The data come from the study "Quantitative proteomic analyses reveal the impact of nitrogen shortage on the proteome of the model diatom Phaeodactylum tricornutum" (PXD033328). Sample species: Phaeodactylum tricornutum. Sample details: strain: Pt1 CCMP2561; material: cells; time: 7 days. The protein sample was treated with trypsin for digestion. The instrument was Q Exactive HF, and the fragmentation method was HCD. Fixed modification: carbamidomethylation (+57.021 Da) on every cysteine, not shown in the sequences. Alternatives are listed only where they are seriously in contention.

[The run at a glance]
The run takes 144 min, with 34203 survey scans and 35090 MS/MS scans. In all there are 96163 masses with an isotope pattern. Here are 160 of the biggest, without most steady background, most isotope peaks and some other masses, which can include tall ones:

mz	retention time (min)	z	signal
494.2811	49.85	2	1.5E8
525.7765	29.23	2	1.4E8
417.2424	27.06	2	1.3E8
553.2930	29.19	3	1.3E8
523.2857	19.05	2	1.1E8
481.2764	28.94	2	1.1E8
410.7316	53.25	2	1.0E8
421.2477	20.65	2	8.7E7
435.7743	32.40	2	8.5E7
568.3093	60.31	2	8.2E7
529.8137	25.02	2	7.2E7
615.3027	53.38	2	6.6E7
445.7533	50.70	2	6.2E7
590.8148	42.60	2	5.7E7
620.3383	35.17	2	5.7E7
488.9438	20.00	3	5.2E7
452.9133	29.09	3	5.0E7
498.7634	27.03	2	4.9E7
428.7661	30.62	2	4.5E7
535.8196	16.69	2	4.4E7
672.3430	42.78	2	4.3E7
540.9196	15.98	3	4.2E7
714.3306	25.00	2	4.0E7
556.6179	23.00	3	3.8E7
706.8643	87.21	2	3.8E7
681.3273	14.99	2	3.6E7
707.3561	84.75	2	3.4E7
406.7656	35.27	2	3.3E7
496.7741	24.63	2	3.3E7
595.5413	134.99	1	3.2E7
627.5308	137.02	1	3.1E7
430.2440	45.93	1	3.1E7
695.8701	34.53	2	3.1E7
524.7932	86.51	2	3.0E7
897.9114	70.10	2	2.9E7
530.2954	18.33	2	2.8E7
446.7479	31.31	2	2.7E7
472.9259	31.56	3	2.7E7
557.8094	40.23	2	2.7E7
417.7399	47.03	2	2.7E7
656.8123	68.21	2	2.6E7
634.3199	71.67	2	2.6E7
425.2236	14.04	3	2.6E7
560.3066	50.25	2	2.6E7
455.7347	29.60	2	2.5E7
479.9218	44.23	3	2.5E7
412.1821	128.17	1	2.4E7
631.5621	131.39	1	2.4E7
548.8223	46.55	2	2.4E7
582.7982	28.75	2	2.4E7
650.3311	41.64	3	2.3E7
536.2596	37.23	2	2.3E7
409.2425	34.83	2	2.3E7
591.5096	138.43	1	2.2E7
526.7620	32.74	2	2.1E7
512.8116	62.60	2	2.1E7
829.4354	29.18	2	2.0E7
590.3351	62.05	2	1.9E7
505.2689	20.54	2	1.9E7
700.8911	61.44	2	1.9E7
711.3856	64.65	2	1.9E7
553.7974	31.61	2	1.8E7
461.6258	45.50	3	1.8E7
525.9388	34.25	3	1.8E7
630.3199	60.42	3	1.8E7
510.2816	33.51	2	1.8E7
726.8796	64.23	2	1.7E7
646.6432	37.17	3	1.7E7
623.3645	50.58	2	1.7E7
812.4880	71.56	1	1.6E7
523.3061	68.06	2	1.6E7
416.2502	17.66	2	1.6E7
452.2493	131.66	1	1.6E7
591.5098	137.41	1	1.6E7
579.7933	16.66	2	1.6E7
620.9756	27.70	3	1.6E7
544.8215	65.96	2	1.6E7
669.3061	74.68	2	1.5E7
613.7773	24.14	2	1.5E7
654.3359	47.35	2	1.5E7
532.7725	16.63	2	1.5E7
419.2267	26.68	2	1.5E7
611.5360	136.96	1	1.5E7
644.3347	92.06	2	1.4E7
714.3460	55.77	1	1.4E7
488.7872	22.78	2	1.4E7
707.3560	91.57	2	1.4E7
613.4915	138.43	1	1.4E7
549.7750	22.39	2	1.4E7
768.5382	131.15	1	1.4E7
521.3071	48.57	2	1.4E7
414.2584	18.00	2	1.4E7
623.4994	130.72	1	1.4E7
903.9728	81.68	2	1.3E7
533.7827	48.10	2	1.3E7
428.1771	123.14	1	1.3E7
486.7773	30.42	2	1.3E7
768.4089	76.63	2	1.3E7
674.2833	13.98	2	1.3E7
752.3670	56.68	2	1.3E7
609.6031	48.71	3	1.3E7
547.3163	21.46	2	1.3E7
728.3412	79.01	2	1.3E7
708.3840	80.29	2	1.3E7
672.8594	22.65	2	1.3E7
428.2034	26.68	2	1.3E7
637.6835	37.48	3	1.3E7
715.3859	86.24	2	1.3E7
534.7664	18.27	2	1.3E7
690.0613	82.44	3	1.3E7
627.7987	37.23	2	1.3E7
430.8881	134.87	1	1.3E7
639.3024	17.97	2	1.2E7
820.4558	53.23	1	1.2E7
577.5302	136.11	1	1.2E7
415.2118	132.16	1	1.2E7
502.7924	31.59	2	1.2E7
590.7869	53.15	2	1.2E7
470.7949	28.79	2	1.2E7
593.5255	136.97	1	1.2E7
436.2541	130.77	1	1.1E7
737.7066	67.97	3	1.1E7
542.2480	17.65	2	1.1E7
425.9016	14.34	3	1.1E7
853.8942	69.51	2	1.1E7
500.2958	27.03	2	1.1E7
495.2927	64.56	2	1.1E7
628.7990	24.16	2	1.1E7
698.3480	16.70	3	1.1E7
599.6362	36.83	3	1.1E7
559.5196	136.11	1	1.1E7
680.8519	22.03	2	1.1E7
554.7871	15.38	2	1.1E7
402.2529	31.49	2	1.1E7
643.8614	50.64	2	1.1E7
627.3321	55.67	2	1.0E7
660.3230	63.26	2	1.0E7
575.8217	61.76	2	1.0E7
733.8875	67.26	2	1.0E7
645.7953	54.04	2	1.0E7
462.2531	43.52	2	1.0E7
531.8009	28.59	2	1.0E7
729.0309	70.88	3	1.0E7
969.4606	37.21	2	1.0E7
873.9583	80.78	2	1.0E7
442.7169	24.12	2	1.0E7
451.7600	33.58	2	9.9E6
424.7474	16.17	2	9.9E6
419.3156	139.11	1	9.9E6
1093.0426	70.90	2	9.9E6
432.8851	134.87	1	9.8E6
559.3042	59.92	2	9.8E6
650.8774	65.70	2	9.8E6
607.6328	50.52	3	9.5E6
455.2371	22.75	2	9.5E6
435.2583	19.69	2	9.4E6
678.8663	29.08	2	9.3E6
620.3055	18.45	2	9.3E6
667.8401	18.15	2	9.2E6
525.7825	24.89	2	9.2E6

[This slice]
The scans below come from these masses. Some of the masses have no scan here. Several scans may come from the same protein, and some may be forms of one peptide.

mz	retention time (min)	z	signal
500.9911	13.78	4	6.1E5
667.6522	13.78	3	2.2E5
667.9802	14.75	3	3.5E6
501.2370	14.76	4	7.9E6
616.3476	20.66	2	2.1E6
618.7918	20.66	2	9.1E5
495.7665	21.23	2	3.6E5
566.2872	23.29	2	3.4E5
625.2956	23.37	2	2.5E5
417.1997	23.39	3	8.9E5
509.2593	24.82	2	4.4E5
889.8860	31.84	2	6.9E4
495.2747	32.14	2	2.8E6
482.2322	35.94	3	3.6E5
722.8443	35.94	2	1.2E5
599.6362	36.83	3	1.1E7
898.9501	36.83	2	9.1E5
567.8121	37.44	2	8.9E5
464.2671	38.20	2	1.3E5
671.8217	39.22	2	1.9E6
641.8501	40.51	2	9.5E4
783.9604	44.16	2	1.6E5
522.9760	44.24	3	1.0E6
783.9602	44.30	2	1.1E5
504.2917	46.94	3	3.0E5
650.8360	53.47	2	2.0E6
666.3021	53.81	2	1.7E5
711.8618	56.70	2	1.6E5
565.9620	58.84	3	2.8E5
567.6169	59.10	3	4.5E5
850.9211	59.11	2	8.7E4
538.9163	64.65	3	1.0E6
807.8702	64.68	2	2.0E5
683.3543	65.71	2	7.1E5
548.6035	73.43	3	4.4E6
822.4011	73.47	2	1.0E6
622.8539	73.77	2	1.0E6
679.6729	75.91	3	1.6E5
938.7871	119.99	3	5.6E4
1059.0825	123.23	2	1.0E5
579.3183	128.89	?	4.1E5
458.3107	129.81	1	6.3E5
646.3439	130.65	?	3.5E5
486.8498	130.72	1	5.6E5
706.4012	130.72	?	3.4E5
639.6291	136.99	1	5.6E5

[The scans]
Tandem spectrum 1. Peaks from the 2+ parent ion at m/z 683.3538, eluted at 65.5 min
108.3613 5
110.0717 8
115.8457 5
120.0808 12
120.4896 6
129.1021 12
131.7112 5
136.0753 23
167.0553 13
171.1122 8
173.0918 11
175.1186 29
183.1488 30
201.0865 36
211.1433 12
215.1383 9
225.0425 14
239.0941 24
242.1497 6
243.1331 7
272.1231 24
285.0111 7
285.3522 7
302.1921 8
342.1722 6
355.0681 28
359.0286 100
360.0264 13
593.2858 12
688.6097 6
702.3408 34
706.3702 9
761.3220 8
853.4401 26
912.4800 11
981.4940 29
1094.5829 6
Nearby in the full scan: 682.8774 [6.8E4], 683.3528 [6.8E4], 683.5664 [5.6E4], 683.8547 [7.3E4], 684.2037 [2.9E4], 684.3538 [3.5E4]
What each peak is:
y1 175.1186
y5 593.2858
y6 706.3702
y7 853.4401
y8 981.4940
y9 1094.5829
b2 201.0865
b3 272.1231
a2 173.0918
Imm-F 120.0808
Matches:
1. AEALQFLTSTER, probability 0.99
From: Uncharacterized protein (PTTT1_LOCUS40719, A0A8J9SDX5)

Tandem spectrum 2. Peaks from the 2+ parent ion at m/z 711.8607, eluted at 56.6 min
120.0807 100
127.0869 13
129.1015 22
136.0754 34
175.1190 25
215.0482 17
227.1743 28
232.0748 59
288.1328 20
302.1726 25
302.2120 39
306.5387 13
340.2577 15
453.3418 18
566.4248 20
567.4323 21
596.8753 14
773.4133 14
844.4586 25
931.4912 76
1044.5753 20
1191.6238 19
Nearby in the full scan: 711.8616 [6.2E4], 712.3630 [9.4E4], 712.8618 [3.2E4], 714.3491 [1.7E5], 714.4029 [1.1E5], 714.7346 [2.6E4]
What each peak is:
y1 175.1190
y8 773.4133
y9 844.4586
y10 931.4912
y11 1044.5753
b2 232.0748
Imm-F 120.0807
Matches:
1. ACFLSAASVAAQAR, probability 0.90
From: Uncharacterized protein (PTTT1_LOCUS40719, A0A8J9SDX5)

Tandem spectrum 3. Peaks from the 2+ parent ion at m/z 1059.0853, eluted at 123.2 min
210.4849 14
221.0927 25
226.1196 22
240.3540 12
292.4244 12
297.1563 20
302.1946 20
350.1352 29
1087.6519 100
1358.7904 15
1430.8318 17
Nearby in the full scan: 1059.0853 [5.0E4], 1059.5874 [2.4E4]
What each peak is:
y9 1087.6519
y12 1358.7904
b2 221.0927
b3 350.1352
internal PQ 226.1196
internal PQA 297.1563
Matches:
1. YGEIPQASAIPLEYLALLR, probability 0.60
From: Uncharacterized protein (PTTT1_LOCUS40719, A0A8J9SDX5), if the peptide is right

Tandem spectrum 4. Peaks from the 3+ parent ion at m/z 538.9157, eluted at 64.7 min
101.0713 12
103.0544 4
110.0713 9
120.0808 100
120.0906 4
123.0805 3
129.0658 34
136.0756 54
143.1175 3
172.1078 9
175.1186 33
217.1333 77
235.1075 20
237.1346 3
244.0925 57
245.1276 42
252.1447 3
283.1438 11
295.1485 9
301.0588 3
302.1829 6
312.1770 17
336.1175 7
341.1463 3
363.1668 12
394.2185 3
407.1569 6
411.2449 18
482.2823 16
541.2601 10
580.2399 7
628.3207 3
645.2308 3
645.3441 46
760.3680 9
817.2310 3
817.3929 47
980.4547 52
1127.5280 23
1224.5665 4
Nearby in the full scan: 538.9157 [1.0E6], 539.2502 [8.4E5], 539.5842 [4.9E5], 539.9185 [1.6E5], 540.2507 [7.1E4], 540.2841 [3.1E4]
What each peak is:
y1 175.1186
y2 312.1770
y3 411.2449
y4 482.2823
y5 645.3441
y6 760.3680
y7 817.3929
y8 980.4547
y9 1127.5280
y10 1224.5665
b2 129.0658
b3 244.0925
y2-NH3 295.1485
y3-NH3 394.2185
y5-NH3 628.3207
a2 101.0713
internal FP-CO 217.1333
internal YA 235.1075
internal VH 237.1346
internal FP 245.1276
internal YGD 336.1175
internal GDYA 407.1569
internal PFYGD 580.2399
Imm-H 110.0713
Imm-F 120.0808
Imm-Y 136.0756
Matches:
1. AGDFPFYGDYAVHR, probability 0.99
From: Uncharacterized protein (PTTT1_LOCUS40719, A0A8J9SDX5)

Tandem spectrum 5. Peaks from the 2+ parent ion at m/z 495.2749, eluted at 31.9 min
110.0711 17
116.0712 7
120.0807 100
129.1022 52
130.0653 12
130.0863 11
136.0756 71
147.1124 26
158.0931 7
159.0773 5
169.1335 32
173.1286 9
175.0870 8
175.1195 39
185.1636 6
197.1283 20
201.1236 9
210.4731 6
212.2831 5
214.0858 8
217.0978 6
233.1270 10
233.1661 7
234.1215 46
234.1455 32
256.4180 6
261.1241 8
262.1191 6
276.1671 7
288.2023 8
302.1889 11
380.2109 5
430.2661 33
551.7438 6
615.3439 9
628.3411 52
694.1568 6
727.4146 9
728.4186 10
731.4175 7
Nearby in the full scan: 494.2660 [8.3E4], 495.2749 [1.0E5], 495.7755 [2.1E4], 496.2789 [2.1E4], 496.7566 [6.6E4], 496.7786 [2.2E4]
What each peak is:
y1 147.1124
y2 234.1455
y4 430.2661
y6 615.3439
y7 728.4186
b2 262.1191
y1-H2O 129.1022
y1-NH3 130.0863
a2 234.1215
Imm-F 120.0807
Matches:
1. NFINAPVSK, probability 0.99
From: Uncharacterized protein (PHATRDRAFT_49618, B7GB85)

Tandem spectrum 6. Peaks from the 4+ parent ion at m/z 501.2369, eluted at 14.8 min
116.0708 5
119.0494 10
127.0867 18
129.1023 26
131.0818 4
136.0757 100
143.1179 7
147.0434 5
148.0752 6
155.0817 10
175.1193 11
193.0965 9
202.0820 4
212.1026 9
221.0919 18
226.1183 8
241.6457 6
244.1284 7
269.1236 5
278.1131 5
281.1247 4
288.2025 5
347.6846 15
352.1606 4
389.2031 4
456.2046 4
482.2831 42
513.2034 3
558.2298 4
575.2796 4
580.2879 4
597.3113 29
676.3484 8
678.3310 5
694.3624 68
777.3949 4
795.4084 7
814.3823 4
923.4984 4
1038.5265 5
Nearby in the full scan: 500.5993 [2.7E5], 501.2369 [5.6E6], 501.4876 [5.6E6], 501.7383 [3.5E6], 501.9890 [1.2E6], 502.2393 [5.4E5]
What each peak is:
y1 175.1193
y2 288.2025
y4 482.2831
y4(2+) 241.6457
y5 597.3113
y6 694.3624
y6(2+) 347.6846
y7 795.4084
y8 923.4984
y9 1038.5265
y12(2+) 678.3310
y16(2+) 814.3823
b2 221.0919
b3 278.1131
y5-NH3 580.2879
y7-H2O 777.3949
y7-H2O(2+) 389.2031
y10-H2O(2+) 575.2796
b7-H2O 558.2298
a2 193.0965
internal GP-CO 127.0867
internal GP 155.0817
internal GGS 202.0820
internal GGP 212.1026
internal DK 244.1284
internal GGPG 269.1236
Imm-Y 136.0757
Matches:
1. YGGPGGSASTEDKTPN[Deamidated]GHLR, probability 0.99
From: Plant heme peroxidase family profile domain-containing protein (PHATRDRAFT_47395, B7G386)

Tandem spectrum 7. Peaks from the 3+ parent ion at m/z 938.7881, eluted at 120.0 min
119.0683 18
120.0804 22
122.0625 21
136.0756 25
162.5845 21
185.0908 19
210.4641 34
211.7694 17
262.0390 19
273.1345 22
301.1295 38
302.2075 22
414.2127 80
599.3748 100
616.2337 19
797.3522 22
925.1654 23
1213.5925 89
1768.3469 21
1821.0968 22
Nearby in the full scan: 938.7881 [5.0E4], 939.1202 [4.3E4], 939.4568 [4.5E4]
What each peak is:
y5 599.3748
y11 1213.5925
b2 301.1295
b3 414.2127
a2 273.1345
Imm-F 120.0804
Imm-Y 136.0756
Matches:
1. NWLVFDNSYFTTIPDESADPELLK, probability 0.60
From: Plant heme peroxidase family profile domain-containing protein (PHATRDRAFT_47395, B7G386), if the peptide is right

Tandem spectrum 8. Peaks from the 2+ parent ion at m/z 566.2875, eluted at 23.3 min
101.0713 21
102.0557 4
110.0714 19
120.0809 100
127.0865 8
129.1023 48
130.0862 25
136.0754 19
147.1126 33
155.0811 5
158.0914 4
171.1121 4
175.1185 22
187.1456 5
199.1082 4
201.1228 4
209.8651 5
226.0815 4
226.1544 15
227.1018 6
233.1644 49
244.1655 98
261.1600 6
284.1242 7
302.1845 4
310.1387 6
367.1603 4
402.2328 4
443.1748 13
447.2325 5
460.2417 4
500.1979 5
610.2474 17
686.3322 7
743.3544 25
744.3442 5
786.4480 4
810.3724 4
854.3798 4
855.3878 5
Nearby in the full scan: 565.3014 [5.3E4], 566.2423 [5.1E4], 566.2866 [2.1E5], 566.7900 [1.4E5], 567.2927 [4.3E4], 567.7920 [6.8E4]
What each peak is:
y1 147.1126
y2 244.1655
y4 460.2417
y6 686.3322
y7 743.3544
b2 261.1600
y1-H2O 129.1023
y1-NH3 130.0862
y2-H2O 226.1544
y8-NH3 854.3798
a2 233.1644
internal GP-CO 127.0865
internal GP 155.0811
internal PE-CO 199.1082
internal PE 227.1018
internal GPE 284.1242
internal PETD 443.1748
Imm-Q 101.0713
Imm-E 102.0557
Imm-F 120.0809
Matches:
1. FLQGPETDPK, probability 0.99
From: Ptaureo1a lov2 domain (A0A140UHJ0)

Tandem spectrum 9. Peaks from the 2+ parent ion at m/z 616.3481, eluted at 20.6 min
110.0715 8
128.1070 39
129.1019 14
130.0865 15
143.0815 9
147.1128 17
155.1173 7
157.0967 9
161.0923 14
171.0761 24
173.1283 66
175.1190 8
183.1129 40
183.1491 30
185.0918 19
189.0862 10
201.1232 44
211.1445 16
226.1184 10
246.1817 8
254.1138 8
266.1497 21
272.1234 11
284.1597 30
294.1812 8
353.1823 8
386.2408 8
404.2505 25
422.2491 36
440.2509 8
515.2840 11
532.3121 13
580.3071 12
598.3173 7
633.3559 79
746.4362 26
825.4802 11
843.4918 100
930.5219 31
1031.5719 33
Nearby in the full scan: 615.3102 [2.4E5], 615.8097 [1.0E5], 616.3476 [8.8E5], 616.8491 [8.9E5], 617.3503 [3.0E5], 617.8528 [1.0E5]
What each peak is:
y1 147.1128
y2 246.1817
y4 404.2505
y5 532.3121
y6 633.3559
y7 746.4362
y8 843.4918
y8(2+) 422.2491
y9 930.5219
y10 1031.5719
b2 201.1232
y1-H2O 129.1019
y1-NH3 130.0865
y4-H2O 386.2408
y5-NH3 515.2840
y8-H2O 825.4802
b2-H2O 183.1129
b3-H2O 284.1597
a2 173.1283
internal SP-CO 157.0967
internal TS-CO 161.0923
internal TS-H2O 171.0761
internal PI-CO 183.1491
internal SP 185.0918
internal TS 189.0862
internal PI 211.1445
internal PITQ 440.2509
internal PITQGT 598.3173
Matches:
1. VTTSPITQGTVK, probability 0.99
From: Uncharacterized protein (PHATRDRAFT_49618, B7GB85)

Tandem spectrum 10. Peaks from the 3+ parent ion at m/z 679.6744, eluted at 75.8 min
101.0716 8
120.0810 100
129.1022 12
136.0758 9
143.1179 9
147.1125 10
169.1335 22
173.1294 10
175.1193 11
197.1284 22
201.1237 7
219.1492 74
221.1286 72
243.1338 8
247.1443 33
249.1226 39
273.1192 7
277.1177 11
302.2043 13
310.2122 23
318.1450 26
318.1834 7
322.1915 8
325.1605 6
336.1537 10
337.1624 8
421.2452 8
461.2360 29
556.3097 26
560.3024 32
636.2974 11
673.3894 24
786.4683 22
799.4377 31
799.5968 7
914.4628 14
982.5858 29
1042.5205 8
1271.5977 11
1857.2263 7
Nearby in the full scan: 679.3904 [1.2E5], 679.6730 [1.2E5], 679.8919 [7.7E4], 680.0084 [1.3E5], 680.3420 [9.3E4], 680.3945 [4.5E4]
What each peak is:
y1 147.1125
y5 556.3097
y7 799.4377
y8 914.4628
y10 1042.5205
y13 1271.5977
y13(2+) 636.2974
b2 249.1226
b3 336.1537
y1-H2O 129.1022
b3-H2O 318.1450
a2 221.1286
internal SL-CO 173.1294
internal SL 201.1237
Imm-Q 101.0716
Imm-F 120.0810
Matches:
1. TFSLFGLGGDGADSRPPSQK, probability 0.90
From: Uncharacterized protein (PHATRDRAFT_49618, B7GB85)
Likely also present: VFEPVLIVGQEK, 2+, precursor 679.39. Ions: b2 247.1443, y4 461.2360, y5 560.3024, y6 673.3894, y7 786.4683, y9 982.5858

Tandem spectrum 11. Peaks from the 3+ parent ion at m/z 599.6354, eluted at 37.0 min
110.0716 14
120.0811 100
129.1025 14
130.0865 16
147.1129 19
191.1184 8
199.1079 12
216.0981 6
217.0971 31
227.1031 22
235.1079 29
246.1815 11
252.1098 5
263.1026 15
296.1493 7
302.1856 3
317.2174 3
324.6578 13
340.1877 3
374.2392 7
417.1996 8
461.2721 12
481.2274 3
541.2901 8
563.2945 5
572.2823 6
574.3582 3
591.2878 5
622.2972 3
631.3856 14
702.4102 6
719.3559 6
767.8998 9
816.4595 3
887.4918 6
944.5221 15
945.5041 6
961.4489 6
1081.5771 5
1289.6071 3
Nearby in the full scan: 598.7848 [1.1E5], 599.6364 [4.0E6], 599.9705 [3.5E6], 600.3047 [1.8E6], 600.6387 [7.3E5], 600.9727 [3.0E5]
What each peak is:
y1 147.1129
y2 246.1815
y3 317.2174
y4 374.2392
y5 461.2721
y6 574.3582
y7 631.3856
y8 702.4102
y9 816.4595
y10 887.4918
y11 944.5221
y12 1081.5771
y12(2+) 541.2901
y16(2+) 767.8998
b2 263.1026
y1-H2O 129.1025
y1-NH3 130.0865
a2 235.1079
internal PE-CO 199.1079
internal SGA 216.0981
internal PE 227.1031
internal NH 252.1098
internal PEI 340.1877
internal PEINH 591.2878
Imm-H 110.0716
Imm-F 120.0811
Matches:
1. FDPEINHGANAGLSGAVK, probability 0.99
From: Plant heme peroxidase family profile domain-containing protein (PHATRDRAFT_47395, B7G386)

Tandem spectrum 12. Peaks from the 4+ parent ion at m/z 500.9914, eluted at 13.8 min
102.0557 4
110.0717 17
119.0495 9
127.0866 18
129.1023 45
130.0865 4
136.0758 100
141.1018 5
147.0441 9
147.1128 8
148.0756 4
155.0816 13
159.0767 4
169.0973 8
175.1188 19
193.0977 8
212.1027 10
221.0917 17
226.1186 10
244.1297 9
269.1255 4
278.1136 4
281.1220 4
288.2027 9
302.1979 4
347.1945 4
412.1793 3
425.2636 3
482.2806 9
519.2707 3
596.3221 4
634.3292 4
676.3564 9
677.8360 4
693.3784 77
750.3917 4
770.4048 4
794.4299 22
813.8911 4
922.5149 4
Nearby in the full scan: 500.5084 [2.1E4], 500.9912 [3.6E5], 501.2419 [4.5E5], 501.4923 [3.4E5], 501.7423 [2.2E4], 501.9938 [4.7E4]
Against scan 6, the neutral mass is about 0.98 Da lighter. Shared peaks include scan 6's b2, b3, y1, y2 and y4. Shifted by that mass, divided by the ion's charge: that scan's y5 to 596.3221, y6 to 693.3784, y6(2+) to 347.1945, y7 to 794.4299, y8 to 922.5149.
What each peak is:
y1 175.1188
y2 288.2027
y3 425.2636
y4 482.2806
y5 596.3221
y6 693.3784
y6(2+) 347.1945
y7 794.4299
y8 922.5149
y9(2+) 519.2707
y11(2+) 634.3292
y12(2+) 677.8360
y16(2+) 813.8911
b2 221.0917
b3 278.1136
y6-NH3 676.3564
a2 193.0977
internal GP-CO 127.0866
internal GP 155.0816
internal SA 159.0767
internal PN 212.1027
internal DK 244.1297
internal PNG 269.1255
Imm-E 102.0557
Imm-H 110.0717
Imm-Y 136.0758
Matches:
1. YGGPGGSASTEDKTPNGHLR, probability 0.99
From: Plant heme peroxidase family profile domain-containing protein (PHATRDRAFT_47395, B7G386)

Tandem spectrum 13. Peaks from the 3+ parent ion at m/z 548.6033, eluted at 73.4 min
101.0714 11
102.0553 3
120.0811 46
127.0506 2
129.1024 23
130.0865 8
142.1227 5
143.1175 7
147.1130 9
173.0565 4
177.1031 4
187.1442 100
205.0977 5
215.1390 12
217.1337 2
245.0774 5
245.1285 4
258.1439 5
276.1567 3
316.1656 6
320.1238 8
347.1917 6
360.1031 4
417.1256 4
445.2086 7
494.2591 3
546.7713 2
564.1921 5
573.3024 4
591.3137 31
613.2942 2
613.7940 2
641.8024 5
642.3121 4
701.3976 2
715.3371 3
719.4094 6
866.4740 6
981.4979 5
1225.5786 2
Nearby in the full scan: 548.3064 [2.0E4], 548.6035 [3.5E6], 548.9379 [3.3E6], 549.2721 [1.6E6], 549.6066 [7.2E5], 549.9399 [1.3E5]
What each peak is:
y1 147.1130
y2 276.1567
y3 347.1917
y4 494.2591
y5 591.3137
y6 719.4094
y7 866.4740
y8 981.4979
y10 1225.5786
y10(2+) 613.2942
y11(2+) 641.8024
y12(2+) 715.3371
b2 215.1390
y1-H2O 129.1024
y1-NH3 130.0865
y2-H2O 258.1439
y5-H2O 573.3024
y6-H2O 701.3976
y9-H2O(2+) 546.7713
a2 187.1442
internal GD 173.0565
internal FG-CO 177.1031
internal FG 205.0977
internal PF-CO 217.1337
internal DE 245.0774
internal PF 245.1285
internal PFA 316.1656
internal FGD 320.1238
internal DED 360.1031
internal GDED 417.1256
internal PFAE 445.2086
Imm-E 102.0553
Imm-F 120.0811
y10(2+) iso1 613.7940
Matches:
1. TLFGDEDFKPFAEK, probability 0.99
From: Plant heme peroxidase family profile domain-containing protein (PHATRDRAFT_47395, B7G386)

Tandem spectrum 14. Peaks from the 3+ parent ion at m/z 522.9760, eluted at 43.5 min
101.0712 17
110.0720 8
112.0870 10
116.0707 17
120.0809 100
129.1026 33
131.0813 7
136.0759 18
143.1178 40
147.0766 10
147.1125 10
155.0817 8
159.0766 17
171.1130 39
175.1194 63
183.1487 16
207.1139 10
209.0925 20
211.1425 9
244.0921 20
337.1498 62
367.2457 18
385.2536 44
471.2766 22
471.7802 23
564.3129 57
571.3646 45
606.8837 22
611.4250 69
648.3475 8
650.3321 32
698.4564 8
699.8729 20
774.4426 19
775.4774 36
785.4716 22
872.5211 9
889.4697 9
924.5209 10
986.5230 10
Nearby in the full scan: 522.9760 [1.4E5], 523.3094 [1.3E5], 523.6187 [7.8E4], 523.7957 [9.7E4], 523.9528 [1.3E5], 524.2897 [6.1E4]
What each peak is:
y1 175.1194
y7 775.4774
y10(2+) 571.3646
y11(2+) 606.8837
b2-H2O 209.0925
b3-H2O 337.1498
internal PLR 367.2457
Imm-Q 101.0712
Imm-R-NH3 112.0870
Matches:
1. EPQAPLRPPPPLVR, probability 0.90
From: Uncharacterized protein (PHATRDRAFT_49618, B7GB85)

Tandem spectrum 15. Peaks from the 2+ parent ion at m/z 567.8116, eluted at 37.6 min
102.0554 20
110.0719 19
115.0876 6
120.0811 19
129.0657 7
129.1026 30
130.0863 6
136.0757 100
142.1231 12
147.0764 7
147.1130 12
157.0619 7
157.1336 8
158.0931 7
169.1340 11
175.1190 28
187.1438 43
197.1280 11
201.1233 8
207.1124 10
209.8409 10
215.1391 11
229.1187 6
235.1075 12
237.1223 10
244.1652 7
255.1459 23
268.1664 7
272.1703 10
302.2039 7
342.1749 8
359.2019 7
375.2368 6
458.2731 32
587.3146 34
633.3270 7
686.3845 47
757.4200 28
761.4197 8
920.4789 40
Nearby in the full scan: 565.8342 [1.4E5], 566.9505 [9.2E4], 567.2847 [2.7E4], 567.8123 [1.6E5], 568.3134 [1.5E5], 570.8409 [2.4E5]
What each peak is:
y1 175.1190
y2 272.1703
y3 359.2019
y4 458.2731
y5 587.3146
y6 686.3845
y7 757.4200
y8 920.4789
b2 215.1391
y1-NH3 158.0931
y2-NH3 255.1459
y3-NH3 342.1749
b2-H2O 197.1280
a2 187.1438
internal VE-CO 201.1233
internal YA-CO 207.1124
internal VE 229.1187
internal YA 235.1075
Imm-E 102.0554
Imm-Y 136.0757
Matches:
1. LTYAVEVSPR, probability 0.99
From: Coenzyme Q-binding protein COQ10 START domain-containing protein (PHATRDRAFT_31407, B7FR91)

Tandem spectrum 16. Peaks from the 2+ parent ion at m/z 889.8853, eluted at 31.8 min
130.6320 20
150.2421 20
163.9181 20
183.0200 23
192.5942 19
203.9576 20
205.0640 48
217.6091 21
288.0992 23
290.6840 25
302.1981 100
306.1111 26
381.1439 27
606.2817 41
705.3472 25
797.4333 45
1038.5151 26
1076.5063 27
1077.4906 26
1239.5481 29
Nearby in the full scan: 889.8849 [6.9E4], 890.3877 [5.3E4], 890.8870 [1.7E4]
What each peak is:
y5 606.2817
y6 705.3472
y10 1076.5063
y11 1239.5481
b2 205.0640
b3 306.1111
b3-H2O 288.0992
Matches:
1. M[Oxidation]GTSFYDNAAVSSEQR, probability 0.90
From: Uncharacterized protein (PHATRDRAFT_46336, B7G0V7)

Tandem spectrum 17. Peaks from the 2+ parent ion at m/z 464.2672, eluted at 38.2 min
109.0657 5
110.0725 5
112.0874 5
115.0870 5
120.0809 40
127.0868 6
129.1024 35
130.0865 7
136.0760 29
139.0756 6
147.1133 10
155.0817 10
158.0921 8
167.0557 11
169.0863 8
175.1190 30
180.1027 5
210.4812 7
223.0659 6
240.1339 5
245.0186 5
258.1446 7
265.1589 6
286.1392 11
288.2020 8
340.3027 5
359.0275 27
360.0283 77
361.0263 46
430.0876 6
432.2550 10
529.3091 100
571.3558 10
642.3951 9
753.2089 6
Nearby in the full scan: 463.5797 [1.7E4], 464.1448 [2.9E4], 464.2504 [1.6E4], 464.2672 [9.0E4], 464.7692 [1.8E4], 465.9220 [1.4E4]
What each peak is:
y1 175.1190
y4 432.2550
y5 529.3091
y5(2+) 265.1589
y6 642.3951
b3 286.1392
y1-NH3 158.0921
a3 258.1446
Imm-R-NH3 112.0874
Matches:
1. GDILPGVTR, probability 0.98
From: Branched-chain-amino-acid aminotransferase (PHATRDRAFT_43697, B7FT57)

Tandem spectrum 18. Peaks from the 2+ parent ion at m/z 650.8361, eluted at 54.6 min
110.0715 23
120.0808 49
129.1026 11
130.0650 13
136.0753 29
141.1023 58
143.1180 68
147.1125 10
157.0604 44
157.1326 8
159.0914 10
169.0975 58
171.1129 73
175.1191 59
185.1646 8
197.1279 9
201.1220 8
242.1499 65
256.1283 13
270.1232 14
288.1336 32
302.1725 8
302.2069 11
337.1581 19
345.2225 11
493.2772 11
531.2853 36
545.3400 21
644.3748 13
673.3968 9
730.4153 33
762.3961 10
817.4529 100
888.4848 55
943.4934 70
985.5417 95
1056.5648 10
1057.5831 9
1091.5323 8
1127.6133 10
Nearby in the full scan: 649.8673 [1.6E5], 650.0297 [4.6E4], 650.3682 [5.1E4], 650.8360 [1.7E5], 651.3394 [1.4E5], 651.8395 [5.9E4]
What each peak is:
y1 175.1191
y5 545.3400
y7 673.3968
y8 730.4153
y9 817.4529
y10 888.4848
y11 985.5417
y11(2+) 493.2772
a2 288.1336
internal GAI 242.1499
internal PAS 256.1283
Imm-W 159.0914
Matches:
1. EWPASGGAIGSIR, probability 0.99
From: Plant heme peroxidase family profile domain-containing protein (PHATRDRAFT_47395, B7G386)

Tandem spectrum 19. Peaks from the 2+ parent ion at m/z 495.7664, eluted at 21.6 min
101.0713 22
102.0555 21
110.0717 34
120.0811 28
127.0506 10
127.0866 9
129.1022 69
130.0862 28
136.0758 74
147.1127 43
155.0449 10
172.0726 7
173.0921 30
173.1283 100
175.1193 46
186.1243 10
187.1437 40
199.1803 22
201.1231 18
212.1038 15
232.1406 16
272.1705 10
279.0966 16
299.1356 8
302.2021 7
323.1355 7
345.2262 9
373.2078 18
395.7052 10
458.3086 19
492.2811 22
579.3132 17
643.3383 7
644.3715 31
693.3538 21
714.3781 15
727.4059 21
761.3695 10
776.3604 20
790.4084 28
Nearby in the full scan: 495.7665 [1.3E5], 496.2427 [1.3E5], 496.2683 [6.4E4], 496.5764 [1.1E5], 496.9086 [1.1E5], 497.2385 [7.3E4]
What each peak is:
y1 147.1127
y4 492.2811
y5 579.3132
y6 693.3538
y7 790.4084
y7(2+) 395.7052
b2 201.1231
y1-H2O 129.1022
y1-NH3 130.0862
a2 173.1283
internal PNS 299.1356
Imm-F 120.0811
Matches:
1. TVPNSPTFK, probability 0.99
From: NADH:ubiquinone oxidoreductase intermediate-associated protein 30 domain-containing protein (PHATRDRAFT_49580, B7GB40)

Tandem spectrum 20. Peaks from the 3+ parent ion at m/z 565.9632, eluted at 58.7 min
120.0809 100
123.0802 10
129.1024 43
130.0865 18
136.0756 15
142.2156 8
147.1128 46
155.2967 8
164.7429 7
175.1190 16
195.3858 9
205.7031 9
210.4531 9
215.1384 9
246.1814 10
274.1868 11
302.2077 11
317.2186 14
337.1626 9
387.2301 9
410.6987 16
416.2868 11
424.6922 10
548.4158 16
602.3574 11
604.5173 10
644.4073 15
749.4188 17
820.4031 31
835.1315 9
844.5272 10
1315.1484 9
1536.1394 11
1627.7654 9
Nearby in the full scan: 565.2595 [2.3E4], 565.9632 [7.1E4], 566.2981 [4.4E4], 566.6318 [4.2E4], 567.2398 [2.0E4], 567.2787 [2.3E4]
What each peak is:
y1 147.1128
y3 317.2186
y4 416.2868
y7 749.4188
y1-H2O 129.1024
y1-NH3 130.0865
Imm-F 120.0809
Matches:
1. KERDDGFVFGEVGLK, probability 0.90
From: Uncharacterized protein (PHATRDRAFT_49618, B7GB85)

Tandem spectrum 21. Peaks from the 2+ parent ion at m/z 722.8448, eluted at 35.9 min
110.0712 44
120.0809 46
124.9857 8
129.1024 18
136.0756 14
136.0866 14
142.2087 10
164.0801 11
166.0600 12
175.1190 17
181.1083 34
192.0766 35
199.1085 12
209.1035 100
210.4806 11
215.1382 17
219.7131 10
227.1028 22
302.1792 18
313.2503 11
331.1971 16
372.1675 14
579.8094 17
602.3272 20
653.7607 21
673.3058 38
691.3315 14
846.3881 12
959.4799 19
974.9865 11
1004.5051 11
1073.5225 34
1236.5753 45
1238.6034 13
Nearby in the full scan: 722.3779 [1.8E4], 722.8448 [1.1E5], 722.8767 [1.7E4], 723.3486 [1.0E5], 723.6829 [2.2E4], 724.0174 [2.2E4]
What each peak is:
y1 175.1190
y5 602.3272
y7 846.3881
y8 959.4799
y9 1073.5225
y10 1236.5753
b2 209.1035
b3 372.1675
a2 181.1083
Imm-H 110.0712
Imm-Y 136.0756
Matches:
1. AHYNLEDLEGQR, probability 0.99
From: tRNA-binding domain-containing protein (PTTT1_LOCUS4562, A0A8J9SYJ0)

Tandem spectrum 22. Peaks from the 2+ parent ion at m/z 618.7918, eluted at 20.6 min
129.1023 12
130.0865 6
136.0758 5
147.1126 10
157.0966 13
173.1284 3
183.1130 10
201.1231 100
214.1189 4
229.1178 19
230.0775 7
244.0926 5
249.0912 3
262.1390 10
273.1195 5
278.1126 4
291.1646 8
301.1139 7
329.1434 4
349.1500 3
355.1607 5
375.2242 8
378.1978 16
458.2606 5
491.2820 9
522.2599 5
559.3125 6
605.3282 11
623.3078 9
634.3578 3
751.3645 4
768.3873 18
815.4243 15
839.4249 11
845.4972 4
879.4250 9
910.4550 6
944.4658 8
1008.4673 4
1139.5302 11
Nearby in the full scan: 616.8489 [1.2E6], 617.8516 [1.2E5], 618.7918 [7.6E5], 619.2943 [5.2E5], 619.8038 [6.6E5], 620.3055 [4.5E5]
What each peak is:
y1 147.1126
y2 262.1390
y3 375.2242
y4 522.2599
y5 623.3078
y6 751.3645
y8 879.4250
y9 1008.4673
b2 229.1178
y1-H2O 129.1023
y1-NH3 130.0865
y4-CH4SO 458.2606
y5-CH4SO 559.3125
y8-CH4SO 815.4243
y9-CH4SO 944.4658
a2 201.1231
internal TM[Oxidation] 249.0912
Matches:
1. DLEGAQTM[Oxidation]IDK, probability 0.99
From: Plant heme peroxidase family profile domain-containing protein (PHATRDRAFT_47395, B7G386)

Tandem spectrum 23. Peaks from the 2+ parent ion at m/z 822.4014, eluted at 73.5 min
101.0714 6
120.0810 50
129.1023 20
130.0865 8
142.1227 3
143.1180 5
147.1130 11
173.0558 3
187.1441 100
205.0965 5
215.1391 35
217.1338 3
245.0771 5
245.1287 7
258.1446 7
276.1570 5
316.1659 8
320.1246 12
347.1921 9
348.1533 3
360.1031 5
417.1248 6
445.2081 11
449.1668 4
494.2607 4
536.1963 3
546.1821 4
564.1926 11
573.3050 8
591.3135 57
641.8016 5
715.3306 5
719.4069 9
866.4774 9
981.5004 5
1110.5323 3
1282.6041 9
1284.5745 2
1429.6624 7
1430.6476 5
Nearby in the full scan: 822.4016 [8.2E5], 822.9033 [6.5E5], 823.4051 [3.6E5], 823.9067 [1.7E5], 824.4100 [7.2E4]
Same neutral mass as scan 13, at another charge and at about the same time. Shared peaks include that scan's y3, y4, y5, y6, y7, y8, y11(2+) and y12(2+).
What each peak is:
y1 147.1130
y2 276.1570
y3 347.1921
y4 494.2607
y5 591.3135
y6 719.4069
y7 866.4774
y8 981.5004
y11 1282.6041
y11(2+) 641.8016
y12 1429.6624
y12(2+) 715.3306
b2 215.1391
y1-H2O 129.1023
y1-NH3 130.0865
y2-H2O 258.1446
y5-H2O 573.3050
a2 187.1441
internal GD 173.0558
internal FG 205.0965
internal PF-CO 217.1338
internal DE 245.0771
internal PF 245.1287
internal PFA 316.1659
internal FGD 320.1246
internal FAE 348.1533
internal DED 360.1031
internal GDED 417.1248
internal PFAE 445.2081
internal FGDE 449.1668
Imm-F 120.0810
Matches:
1. TLFGDEDFKPFAEK, probability 0.99
From: Plant heme peroxidase family profile domain-containing protein (PHATRDRAFT_47395, B7G386)

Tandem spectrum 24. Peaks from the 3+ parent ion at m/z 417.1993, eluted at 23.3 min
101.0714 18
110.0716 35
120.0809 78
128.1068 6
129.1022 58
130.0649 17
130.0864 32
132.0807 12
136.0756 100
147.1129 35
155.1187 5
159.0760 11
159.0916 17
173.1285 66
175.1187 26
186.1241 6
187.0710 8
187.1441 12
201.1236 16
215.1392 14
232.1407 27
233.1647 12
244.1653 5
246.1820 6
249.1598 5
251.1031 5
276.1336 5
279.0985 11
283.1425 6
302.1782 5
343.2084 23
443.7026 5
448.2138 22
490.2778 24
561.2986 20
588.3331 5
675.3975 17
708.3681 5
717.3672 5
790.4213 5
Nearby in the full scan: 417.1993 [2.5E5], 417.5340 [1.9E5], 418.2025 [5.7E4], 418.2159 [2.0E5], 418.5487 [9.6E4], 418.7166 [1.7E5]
What each peak is:
y1 147.1129
y2 246.1820
y7(2+) 443.7026
b2 201.1236
y1-H2O 129.1022
y1-NH3 130.0864
a2 173.1285
Imm-H 110.0716
Imm-Y 136.0756
Imm-W 159.0916
Matches:
1. TVYSHDDWVK, probability 0.90
From: Uncharacterized protein (PHATRDRAFT_46336, B7G0V7)

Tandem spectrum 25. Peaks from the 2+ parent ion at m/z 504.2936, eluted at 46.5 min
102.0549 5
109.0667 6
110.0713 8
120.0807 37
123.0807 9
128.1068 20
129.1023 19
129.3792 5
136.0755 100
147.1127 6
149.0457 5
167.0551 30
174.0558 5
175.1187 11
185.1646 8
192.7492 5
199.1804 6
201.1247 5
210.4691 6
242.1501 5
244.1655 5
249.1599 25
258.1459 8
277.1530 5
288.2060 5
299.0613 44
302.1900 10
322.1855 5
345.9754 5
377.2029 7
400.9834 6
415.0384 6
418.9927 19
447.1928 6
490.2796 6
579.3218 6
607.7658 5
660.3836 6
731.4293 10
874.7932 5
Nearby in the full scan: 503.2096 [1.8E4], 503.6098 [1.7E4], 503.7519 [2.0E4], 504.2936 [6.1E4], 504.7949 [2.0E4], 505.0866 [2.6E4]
What each peak is:
y1 147.1127
y3 377.2029
y4 490.2796
y5(2+) 302.1900
y6 660.3836
y7 731.4293
b2 277.1530
y1-H2O 129.1023
y2-H2O 258.1459
y6-NH3(2+) 322.1855
a2 249.1599
internal LAG 242.1501
Imm-E 102.0549
Imm-Y 136.0755
Matches:
1. YLAGIITEK, probability 0.99
From: Methylthioribose-1-phosphate isomerase (PHATRDRAFT_23811, B7GD47)

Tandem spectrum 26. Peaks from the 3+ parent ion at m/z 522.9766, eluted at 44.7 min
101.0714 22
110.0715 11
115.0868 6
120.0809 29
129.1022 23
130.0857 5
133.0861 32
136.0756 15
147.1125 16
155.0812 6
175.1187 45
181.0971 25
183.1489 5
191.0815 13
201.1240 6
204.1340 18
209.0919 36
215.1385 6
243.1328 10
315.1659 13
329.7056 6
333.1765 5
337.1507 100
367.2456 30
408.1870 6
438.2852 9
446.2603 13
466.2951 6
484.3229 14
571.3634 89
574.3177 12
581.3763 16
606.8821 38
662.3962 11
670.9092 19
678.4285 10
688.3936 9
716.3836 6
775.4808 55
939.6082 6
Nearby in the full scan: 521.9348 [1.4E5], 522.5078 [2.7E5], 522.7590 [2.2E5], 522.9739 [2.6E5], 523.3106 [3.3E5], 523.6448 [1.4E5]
The same precursor as scan 14. The peaks in common include scan 14's y1, y7, y10(2+) and y11(2+).
What each peak is:
y1 175.1187
y4 484.3229
y5 581.3763
y6 678.4285
y7 775.4808
y8(2+) 466.2951
y10(2+) 571.3634
y11(2+) 606.8821
y12(2+) 670.9092
y12-NH3(2+) 662.3962
b2-H2O 209.0919
b3-H2O 337.1507
b4-H2O 408.1870
b13-NH3(2+) 688.3936
internal PLR 367.2456
internal APLR 438.2852
Imm-Q 101.0714
Matches:
1. EPQAPLRPPPPLVR, probability 0.99
From: Uncharacterized protein (PHATRDRAFT_49618, B7GB85)

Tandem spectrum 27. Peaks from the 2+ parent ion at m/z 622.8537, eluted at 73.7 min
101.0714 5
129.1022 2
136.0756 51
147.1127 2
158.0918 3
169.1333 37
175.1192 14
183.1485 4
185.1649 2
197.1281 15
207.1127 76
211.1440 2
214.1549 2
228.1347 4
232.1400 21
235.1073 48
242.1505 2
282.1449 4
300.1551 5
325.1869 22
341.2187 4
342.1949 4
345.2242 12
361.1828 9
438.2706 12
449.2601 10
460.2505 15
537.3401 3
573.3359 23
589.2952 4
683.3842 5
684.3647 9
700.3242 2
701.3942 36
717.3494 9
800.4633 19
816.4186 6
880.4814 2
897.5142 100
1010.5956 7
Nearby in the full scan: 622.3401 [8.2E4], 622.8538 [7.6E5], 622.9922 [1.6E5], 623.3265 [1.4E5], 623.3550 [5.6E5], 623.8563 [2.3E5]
What each peak is:
y1 175.1192
y2 232.1400
y3 361.1828
y4 460.2505
y5 573.3359
y6 701.3942
y7 800.4633
y8 897.5142
y8(2+) 449.2601
y9 1010.5956
b2 235.1073
y1-NH3 158.0918
y6-H2O 683.3842
y6-NH3 684.3647
y6-H2O(2+) 342.1949
y8-NH3 880.4814
a2 207.1127
internal PV-CO 169.1333
internal LP-CO 183.1485
internal PV 197.1281
internal LP 211.1440
internal QL-CO 214.1549
internal VQ 228.1347
internal QL 242.1505
internal PVQ 325.1869
internal VQL 341.2187
internal LPVQ 438.2706
internal PVQLV 537.3401
Imm-Q 101.0714
Imm-Y 136.0756
Matches:
1. AYLPVQLVEGR, probability 0.99
From: Coenzyme Q-binding protein COQ10 START domain-containing protein (PHATRDRAFT_31407, B7FR91)

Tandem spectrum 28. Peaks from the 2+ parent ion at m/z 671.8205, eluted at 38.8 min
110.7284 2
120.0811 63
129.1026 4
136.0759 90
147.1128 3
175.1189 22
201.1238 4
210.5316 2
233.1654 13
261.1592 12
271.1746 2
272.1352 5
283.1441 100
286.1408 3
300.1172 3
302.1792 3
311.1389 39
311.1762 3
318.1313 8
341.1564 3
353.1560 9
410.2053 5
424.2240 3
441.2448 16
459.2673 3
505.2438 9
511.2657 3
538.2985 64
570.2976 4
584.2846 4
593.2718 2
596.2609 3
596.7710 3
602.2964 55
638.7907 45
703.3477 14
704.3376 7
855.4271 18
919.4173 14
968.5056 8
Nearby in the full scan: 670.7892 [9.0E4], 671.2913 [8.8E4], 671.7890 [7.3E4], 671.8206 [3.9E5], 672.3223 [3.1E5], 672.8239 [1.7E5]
What each peak is:
y1 147.1128
y3 261.1592
y5 505.2438
y6 602.2964
y7 703.3477
y9 919.4173
b2 311.1389
b3 424.2240
y1-H2O 129.1026
y5-CH4SO 441.2448
y6-CH4SO 538.2985
y10-CH4SO 968.5056
a2 283.1441
internal LS 201.1238
internal SET-H2O 300.1172
internal SET 318.1313
Imm-F 120.0811
Imm-Y 136.0759
Matches:
1. YFLSETPPM[Oxidation]GGK, probability 0.99
From: Uncharacterized protein (PHATRDRAFT_49618, B7GB85)

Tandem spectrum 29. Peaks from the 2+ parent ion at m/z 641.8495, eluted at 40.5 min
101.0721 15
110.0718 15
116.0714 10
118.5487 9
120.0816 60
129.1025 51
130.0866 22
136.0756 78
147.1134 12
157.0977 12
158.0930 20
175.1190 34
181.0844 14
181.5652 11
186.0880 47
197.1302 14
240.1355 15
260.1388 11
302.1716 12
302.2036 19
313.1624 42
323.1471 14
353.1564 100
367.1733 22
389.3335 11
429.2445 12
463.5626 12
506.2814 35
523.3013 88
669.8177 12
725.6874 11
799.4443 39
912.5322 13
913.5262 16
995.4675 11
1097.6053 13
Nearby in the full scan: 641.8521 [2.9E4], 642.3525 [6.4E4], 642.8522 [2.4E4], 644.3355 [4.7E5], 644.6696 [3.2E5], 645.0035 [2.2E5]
What each peak is:
y1 175.1190
y5 523.3013
y7 799.4443
y8 912.5322
y10 1097.6053
b2 186.0880
y5-NH3 506.2814
b4-H2O 353.1564
a2 158.0930
Imm-Q 101.0721
Imm-Y 136.0756
Matches:
1. NAGQIYIPPGPR, probability 0.90
From: ABC transporter domain-containing protein (PHATRDRAFT_41857, B7FUW2)

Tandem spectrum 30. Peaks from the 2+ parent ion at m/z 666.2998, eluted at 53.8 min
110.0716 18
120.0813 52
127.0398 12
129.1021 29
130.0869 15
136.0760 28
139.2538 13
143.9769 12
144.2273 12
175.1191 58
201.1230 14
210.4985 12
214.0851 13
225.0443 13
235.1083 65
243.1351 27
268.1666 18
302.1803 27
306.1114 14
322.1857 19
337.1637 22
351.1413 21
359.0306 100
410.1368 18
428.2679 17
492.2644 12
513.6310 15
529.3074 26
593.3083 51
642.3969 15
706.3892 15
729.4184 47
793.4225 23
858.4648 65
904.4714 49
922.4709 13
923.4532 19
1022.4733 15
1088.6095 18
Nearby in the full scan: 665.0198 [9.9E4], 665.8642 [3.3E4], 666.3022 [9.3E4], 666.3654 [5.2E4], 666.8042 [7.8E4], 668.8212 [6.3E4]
What each peak is:
y1 175.1191
y4 492.2644
y5 593.3083
y6 706.3892
y7 793.4225
y8 922.4709
b3 410.1368
y5-CH4SO 529.3074
y6-CH4SO 642.3969
y8-CH4SO 858.4648
y8-H2O 904.4714
a2 235.1083
internal TGM[Oxidation] 306.1114
Imm-F 120.0813
Matches:
1. DFM[Oxidation]ESLTGM[Oxidation]IR, probability 0.99
From: Uncharacterized protein (PTTT1_LOCUS40719, A0A8J9SDX5)

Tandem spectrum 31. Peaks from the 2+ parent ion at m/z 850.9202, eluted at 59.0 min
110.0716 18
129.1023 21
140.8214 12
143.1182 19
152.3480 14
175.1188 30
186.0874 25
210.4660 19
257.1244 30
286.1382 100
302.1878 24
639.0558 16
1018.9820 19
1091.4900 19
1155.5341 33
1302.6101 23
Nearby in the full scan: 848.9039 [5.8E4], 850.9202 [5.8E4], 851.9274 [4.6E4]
What each peak is:
y1 175.1188
y11 1155.5341
y12 1302.6101
b3 286.1382
a2 143.1182
Imm-H 110.0716
Matches:
1. AVDIFGTLQSGGNEHR, probability 0.90
From: Uncharacterized protein (PHATRDRAFT_45479, B7FXU4)

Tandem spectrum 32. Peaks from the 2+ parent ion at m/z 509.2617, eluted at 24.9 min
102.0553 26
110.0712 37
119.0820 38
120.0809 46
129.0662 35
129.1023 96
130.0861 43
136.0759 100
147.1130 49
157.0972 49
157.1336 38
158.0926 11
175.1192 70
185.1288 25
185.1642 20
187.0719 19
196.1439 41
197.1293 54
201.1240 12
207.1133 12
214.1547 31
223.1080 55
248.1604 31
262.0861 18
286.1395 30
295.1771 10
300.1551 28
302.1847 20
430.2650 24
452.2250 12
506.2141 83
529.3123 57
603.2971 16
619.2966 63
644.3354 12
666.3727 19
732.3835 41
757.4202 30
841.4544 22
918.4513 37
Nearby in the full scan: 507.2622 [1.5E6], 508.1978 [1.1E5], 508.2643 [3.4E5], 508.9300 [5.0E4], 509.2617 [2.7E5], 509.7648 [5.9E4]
What each peak is:
y1 175.1192
y4 506.2141
y5 619.2966
y6 732.3835
y8 918.4513
b2 157.0972
b3 286.1395
y1-NH3 158.0926
a2 129.1023
internal GEL 300.1551
Imm-E 102.0553
Matches:
1. VGELLGCNR, probability 0.99
From: Protein transport protein SEC23 (Sec23, B7FP49)

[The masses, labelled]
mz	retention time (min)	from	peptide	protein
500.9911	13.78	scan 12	YGGPGGSASTEDKTPNGHLR	Plant heme peroxidase family profile domain-containing protein (B7G386)
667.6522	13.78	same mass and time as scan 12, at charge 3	YGGPGGSASTEDKTPNGHLR	Plant heme peroxidase family profile domain-containing protein (B7G386)
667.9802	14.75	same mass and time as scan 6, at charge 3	YGGPGGSASTEDKTPN[Deamidated]GHLR	Plant heme peroxidase family profile domain-containing protein (B7G386)
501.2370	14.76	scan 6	YGGPGGSASTEDKTPN[Deamidated]GHLR	Plant heme peroxidase family profile domain-containing protein (B7G386)
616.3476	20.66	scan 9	VTTSPITQGTVK	Uncharacterized protein (B7GB85)
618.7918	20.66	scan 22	DLEGAQTM[Oxidation]IDK	Plant heme peroxidase family profile domain-containing protein (B7G386)
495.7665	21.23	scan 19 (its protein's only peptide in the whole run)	TVPNSPTFK	NADH:ubiquinone oxidoreductase intermediate-associated protein 30 domain-containing protein (B7GB40) (rests on one peptide)
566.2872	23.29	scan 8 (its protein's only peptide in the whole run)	FLQGPETDPK	Ptaureo1a lov2 domain (A0A140UHJ0) (rests on one peptide)
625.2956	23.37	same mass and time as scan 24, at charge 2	TVYSHDDWVK	Uncharacterized protein (B7G0V7)
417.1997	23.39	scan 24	TVYSHDDWVK	Uncharacterized protein (B7G0V7)
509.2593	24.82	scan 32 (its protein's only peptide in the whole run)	VGELLGCNR	Sec23 (rests on one peptide)
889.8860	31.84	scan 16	M[Oxidation]GTSFYDNAAVSSEQR	Uncharacterized protein (B7G0V7)
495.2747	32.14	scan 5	NFINAPVSK	Uncharacterized protein (B7GB85)
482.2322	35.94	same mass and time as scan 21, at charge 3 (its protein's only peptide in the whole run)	AHYNLEDLEGQR	tRNA-binding domain-containing protein (A0A8J9SYJ0) (rests on one peptide)
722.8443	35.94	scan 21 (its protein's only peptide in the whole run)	AHYNLEDLEGQR	tRNA-binding domain-containing protein (A0A8J9SYJ0) (rests on one peptide)
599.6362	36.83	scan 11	FDPEINHGANAGLSGAVK	Plant heme peroxidase family profile domain-containing protein (B7G386)
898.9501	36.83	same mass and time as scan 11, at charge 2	FDPEINHGANAGLSGAVK	Plant heme peroxidase family profile domain-containing protein (B7G386)
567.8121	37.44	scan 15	LTYAVEVSPR	Coenzyme Q-binding protein COQ10 START domain-containing protein (B7FR91)
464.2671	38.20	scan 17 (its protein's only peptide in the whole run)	GDILPGVTR	Branched-chain-amino-acid aminotransferase (B7FT57) (rests on one peptide)
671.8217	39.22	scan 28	YFLSETPPM[Oxidation]GGK	Uncharacterized protein (B7GB85)
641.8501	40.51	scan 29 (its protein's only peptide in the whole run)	NAGQIYIPPGPR	ABC transporter domain-containing protein (B7FUW2) (rests on one peptide)
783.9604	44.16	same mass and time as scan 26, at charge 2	EPQAPLRPPPPLVR	Uncharacterized protein (B7GB85)
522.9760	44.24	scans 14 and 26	EPQAPLRPPPPLVR	Uncharacterized protein (B7GB85)
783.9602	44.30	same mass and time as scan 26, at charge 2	EPQAPLRPPPPLVR	Uncharacterized protein (B7GB85)
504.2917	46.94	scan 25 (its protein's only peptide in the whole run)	YLAGIITEK	Methylthioribose-1-phosphate isomerase (B7GD47) (rests on one peptide)
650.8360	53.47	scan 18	EWPASGGAIGSIR	Plant heme peroxidase family profile domain-containing protein (B7G386)
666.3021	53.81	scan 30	DFM[Oxidation]ESLTGM[Oxidation]IR	Uncharacterized protein (A0A8J9SDX5)
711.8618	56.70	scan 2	ACFLSAASVAAQAR	Uncharacterized protein (A0A8J9SDX5)
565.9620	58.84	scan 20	KERDDGFVFGEVGLK	Uncharacterized protein (B7GB85)
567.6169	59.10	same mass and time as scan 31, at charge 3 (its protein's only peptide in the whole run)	AVDIFGTLQSGGNEHR	Uncharacterized protein (B7FXU4) (rests on one peptide)
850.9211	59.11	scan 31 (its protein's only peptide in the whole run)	AVDIFGTLQSGGNEHR	Uncharacterized protein (B7FXU4) (rests on one peptide)
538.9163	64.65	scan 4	AGDFPFYGDYAVHR	Uncharacterized protein (A0A8J9SDX5)
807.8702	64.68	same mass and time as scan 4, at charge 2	AGDFPFYGDYAVHR	Uncharacterized protein (A0A8J9SDX5)
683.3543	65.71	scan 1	AEALQFLTSTER	Uncharacterized protein (A0A8J9SDX5)
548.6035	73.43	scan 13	TLFGDEDFKPFAEK	Plant heme peroxidase family profile domain-containing protein (B7G386)
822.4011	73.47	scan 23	TLFGDEDFKPFAEK	Plant heme peroxidase family profile domain-containing protein (B7G386)
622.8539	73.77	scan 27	AYLPVQLVEGR	Coenzyme Q-binding protein COQ10 START domain-containing protein (B7FR91)
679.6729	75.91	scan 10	TFSLFGLGGDGADSRPPSQK	Uncharacterized protein (B7GB85)
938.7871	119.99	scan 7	NWLVFDNSYFTTIPDESADPELLK (uncertain)	Plant heme peroxidase family profile domain-containing protein (B7G386), if the peptide is right
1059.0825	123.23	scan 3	YGEIPQASAIPLEYLALLR (uncertain)	Uncharacterized protein (A0A8J9SDX5), if the peptide is right
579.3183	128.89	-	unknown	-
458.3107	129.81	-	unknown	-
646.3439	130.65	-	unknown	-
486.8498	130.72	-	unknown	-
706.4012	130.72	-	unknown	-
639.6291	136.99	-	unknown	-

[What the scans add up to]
- Scans 1, 2, 4 and 30: 4 peptides of Uncharacterized protein (PTTT1_LOCUS40719, A0A8J9SDX5). These scans cover residues 173-183, 395-420 and 472-485 of its 500 residues. Scan 3 may belong here too.
- Scans 5, 9, 10, 14, 20, 26 and 28: 6 peptides of Uncharacterized protein (PHATRDRAFT_49618, B7GB85). These scans cover residues 396-409, 456-479, 803-814, 864-883 and 931-942 of its 958 residues.
- Scans 6, 11, 12, 13, 18, 22 and 23: 5 peptides of Plant heme peroxidase family profile domain-containing protein (PHATRDRAFT_47395, B7G386). These scans cover residues 40-50, 79-109, 175-194 and 288-301 of its 331 residues. Scan 7 may belong here too.
- Scans 15 and 27: 2 peptides of Coenzyme Q-binding protein COQ10 START domain-containing protein (PHATRDRAFT_31407, B7FR91). These scans cover residues 464-484 of its 504 residues.
- Scans 16 and 24: 2 peptides of Uncharacterized protein (PHATRDRAFT_46336, B7G0V7). These scans cover residues 65-74 and 190-205 of its 455 residues.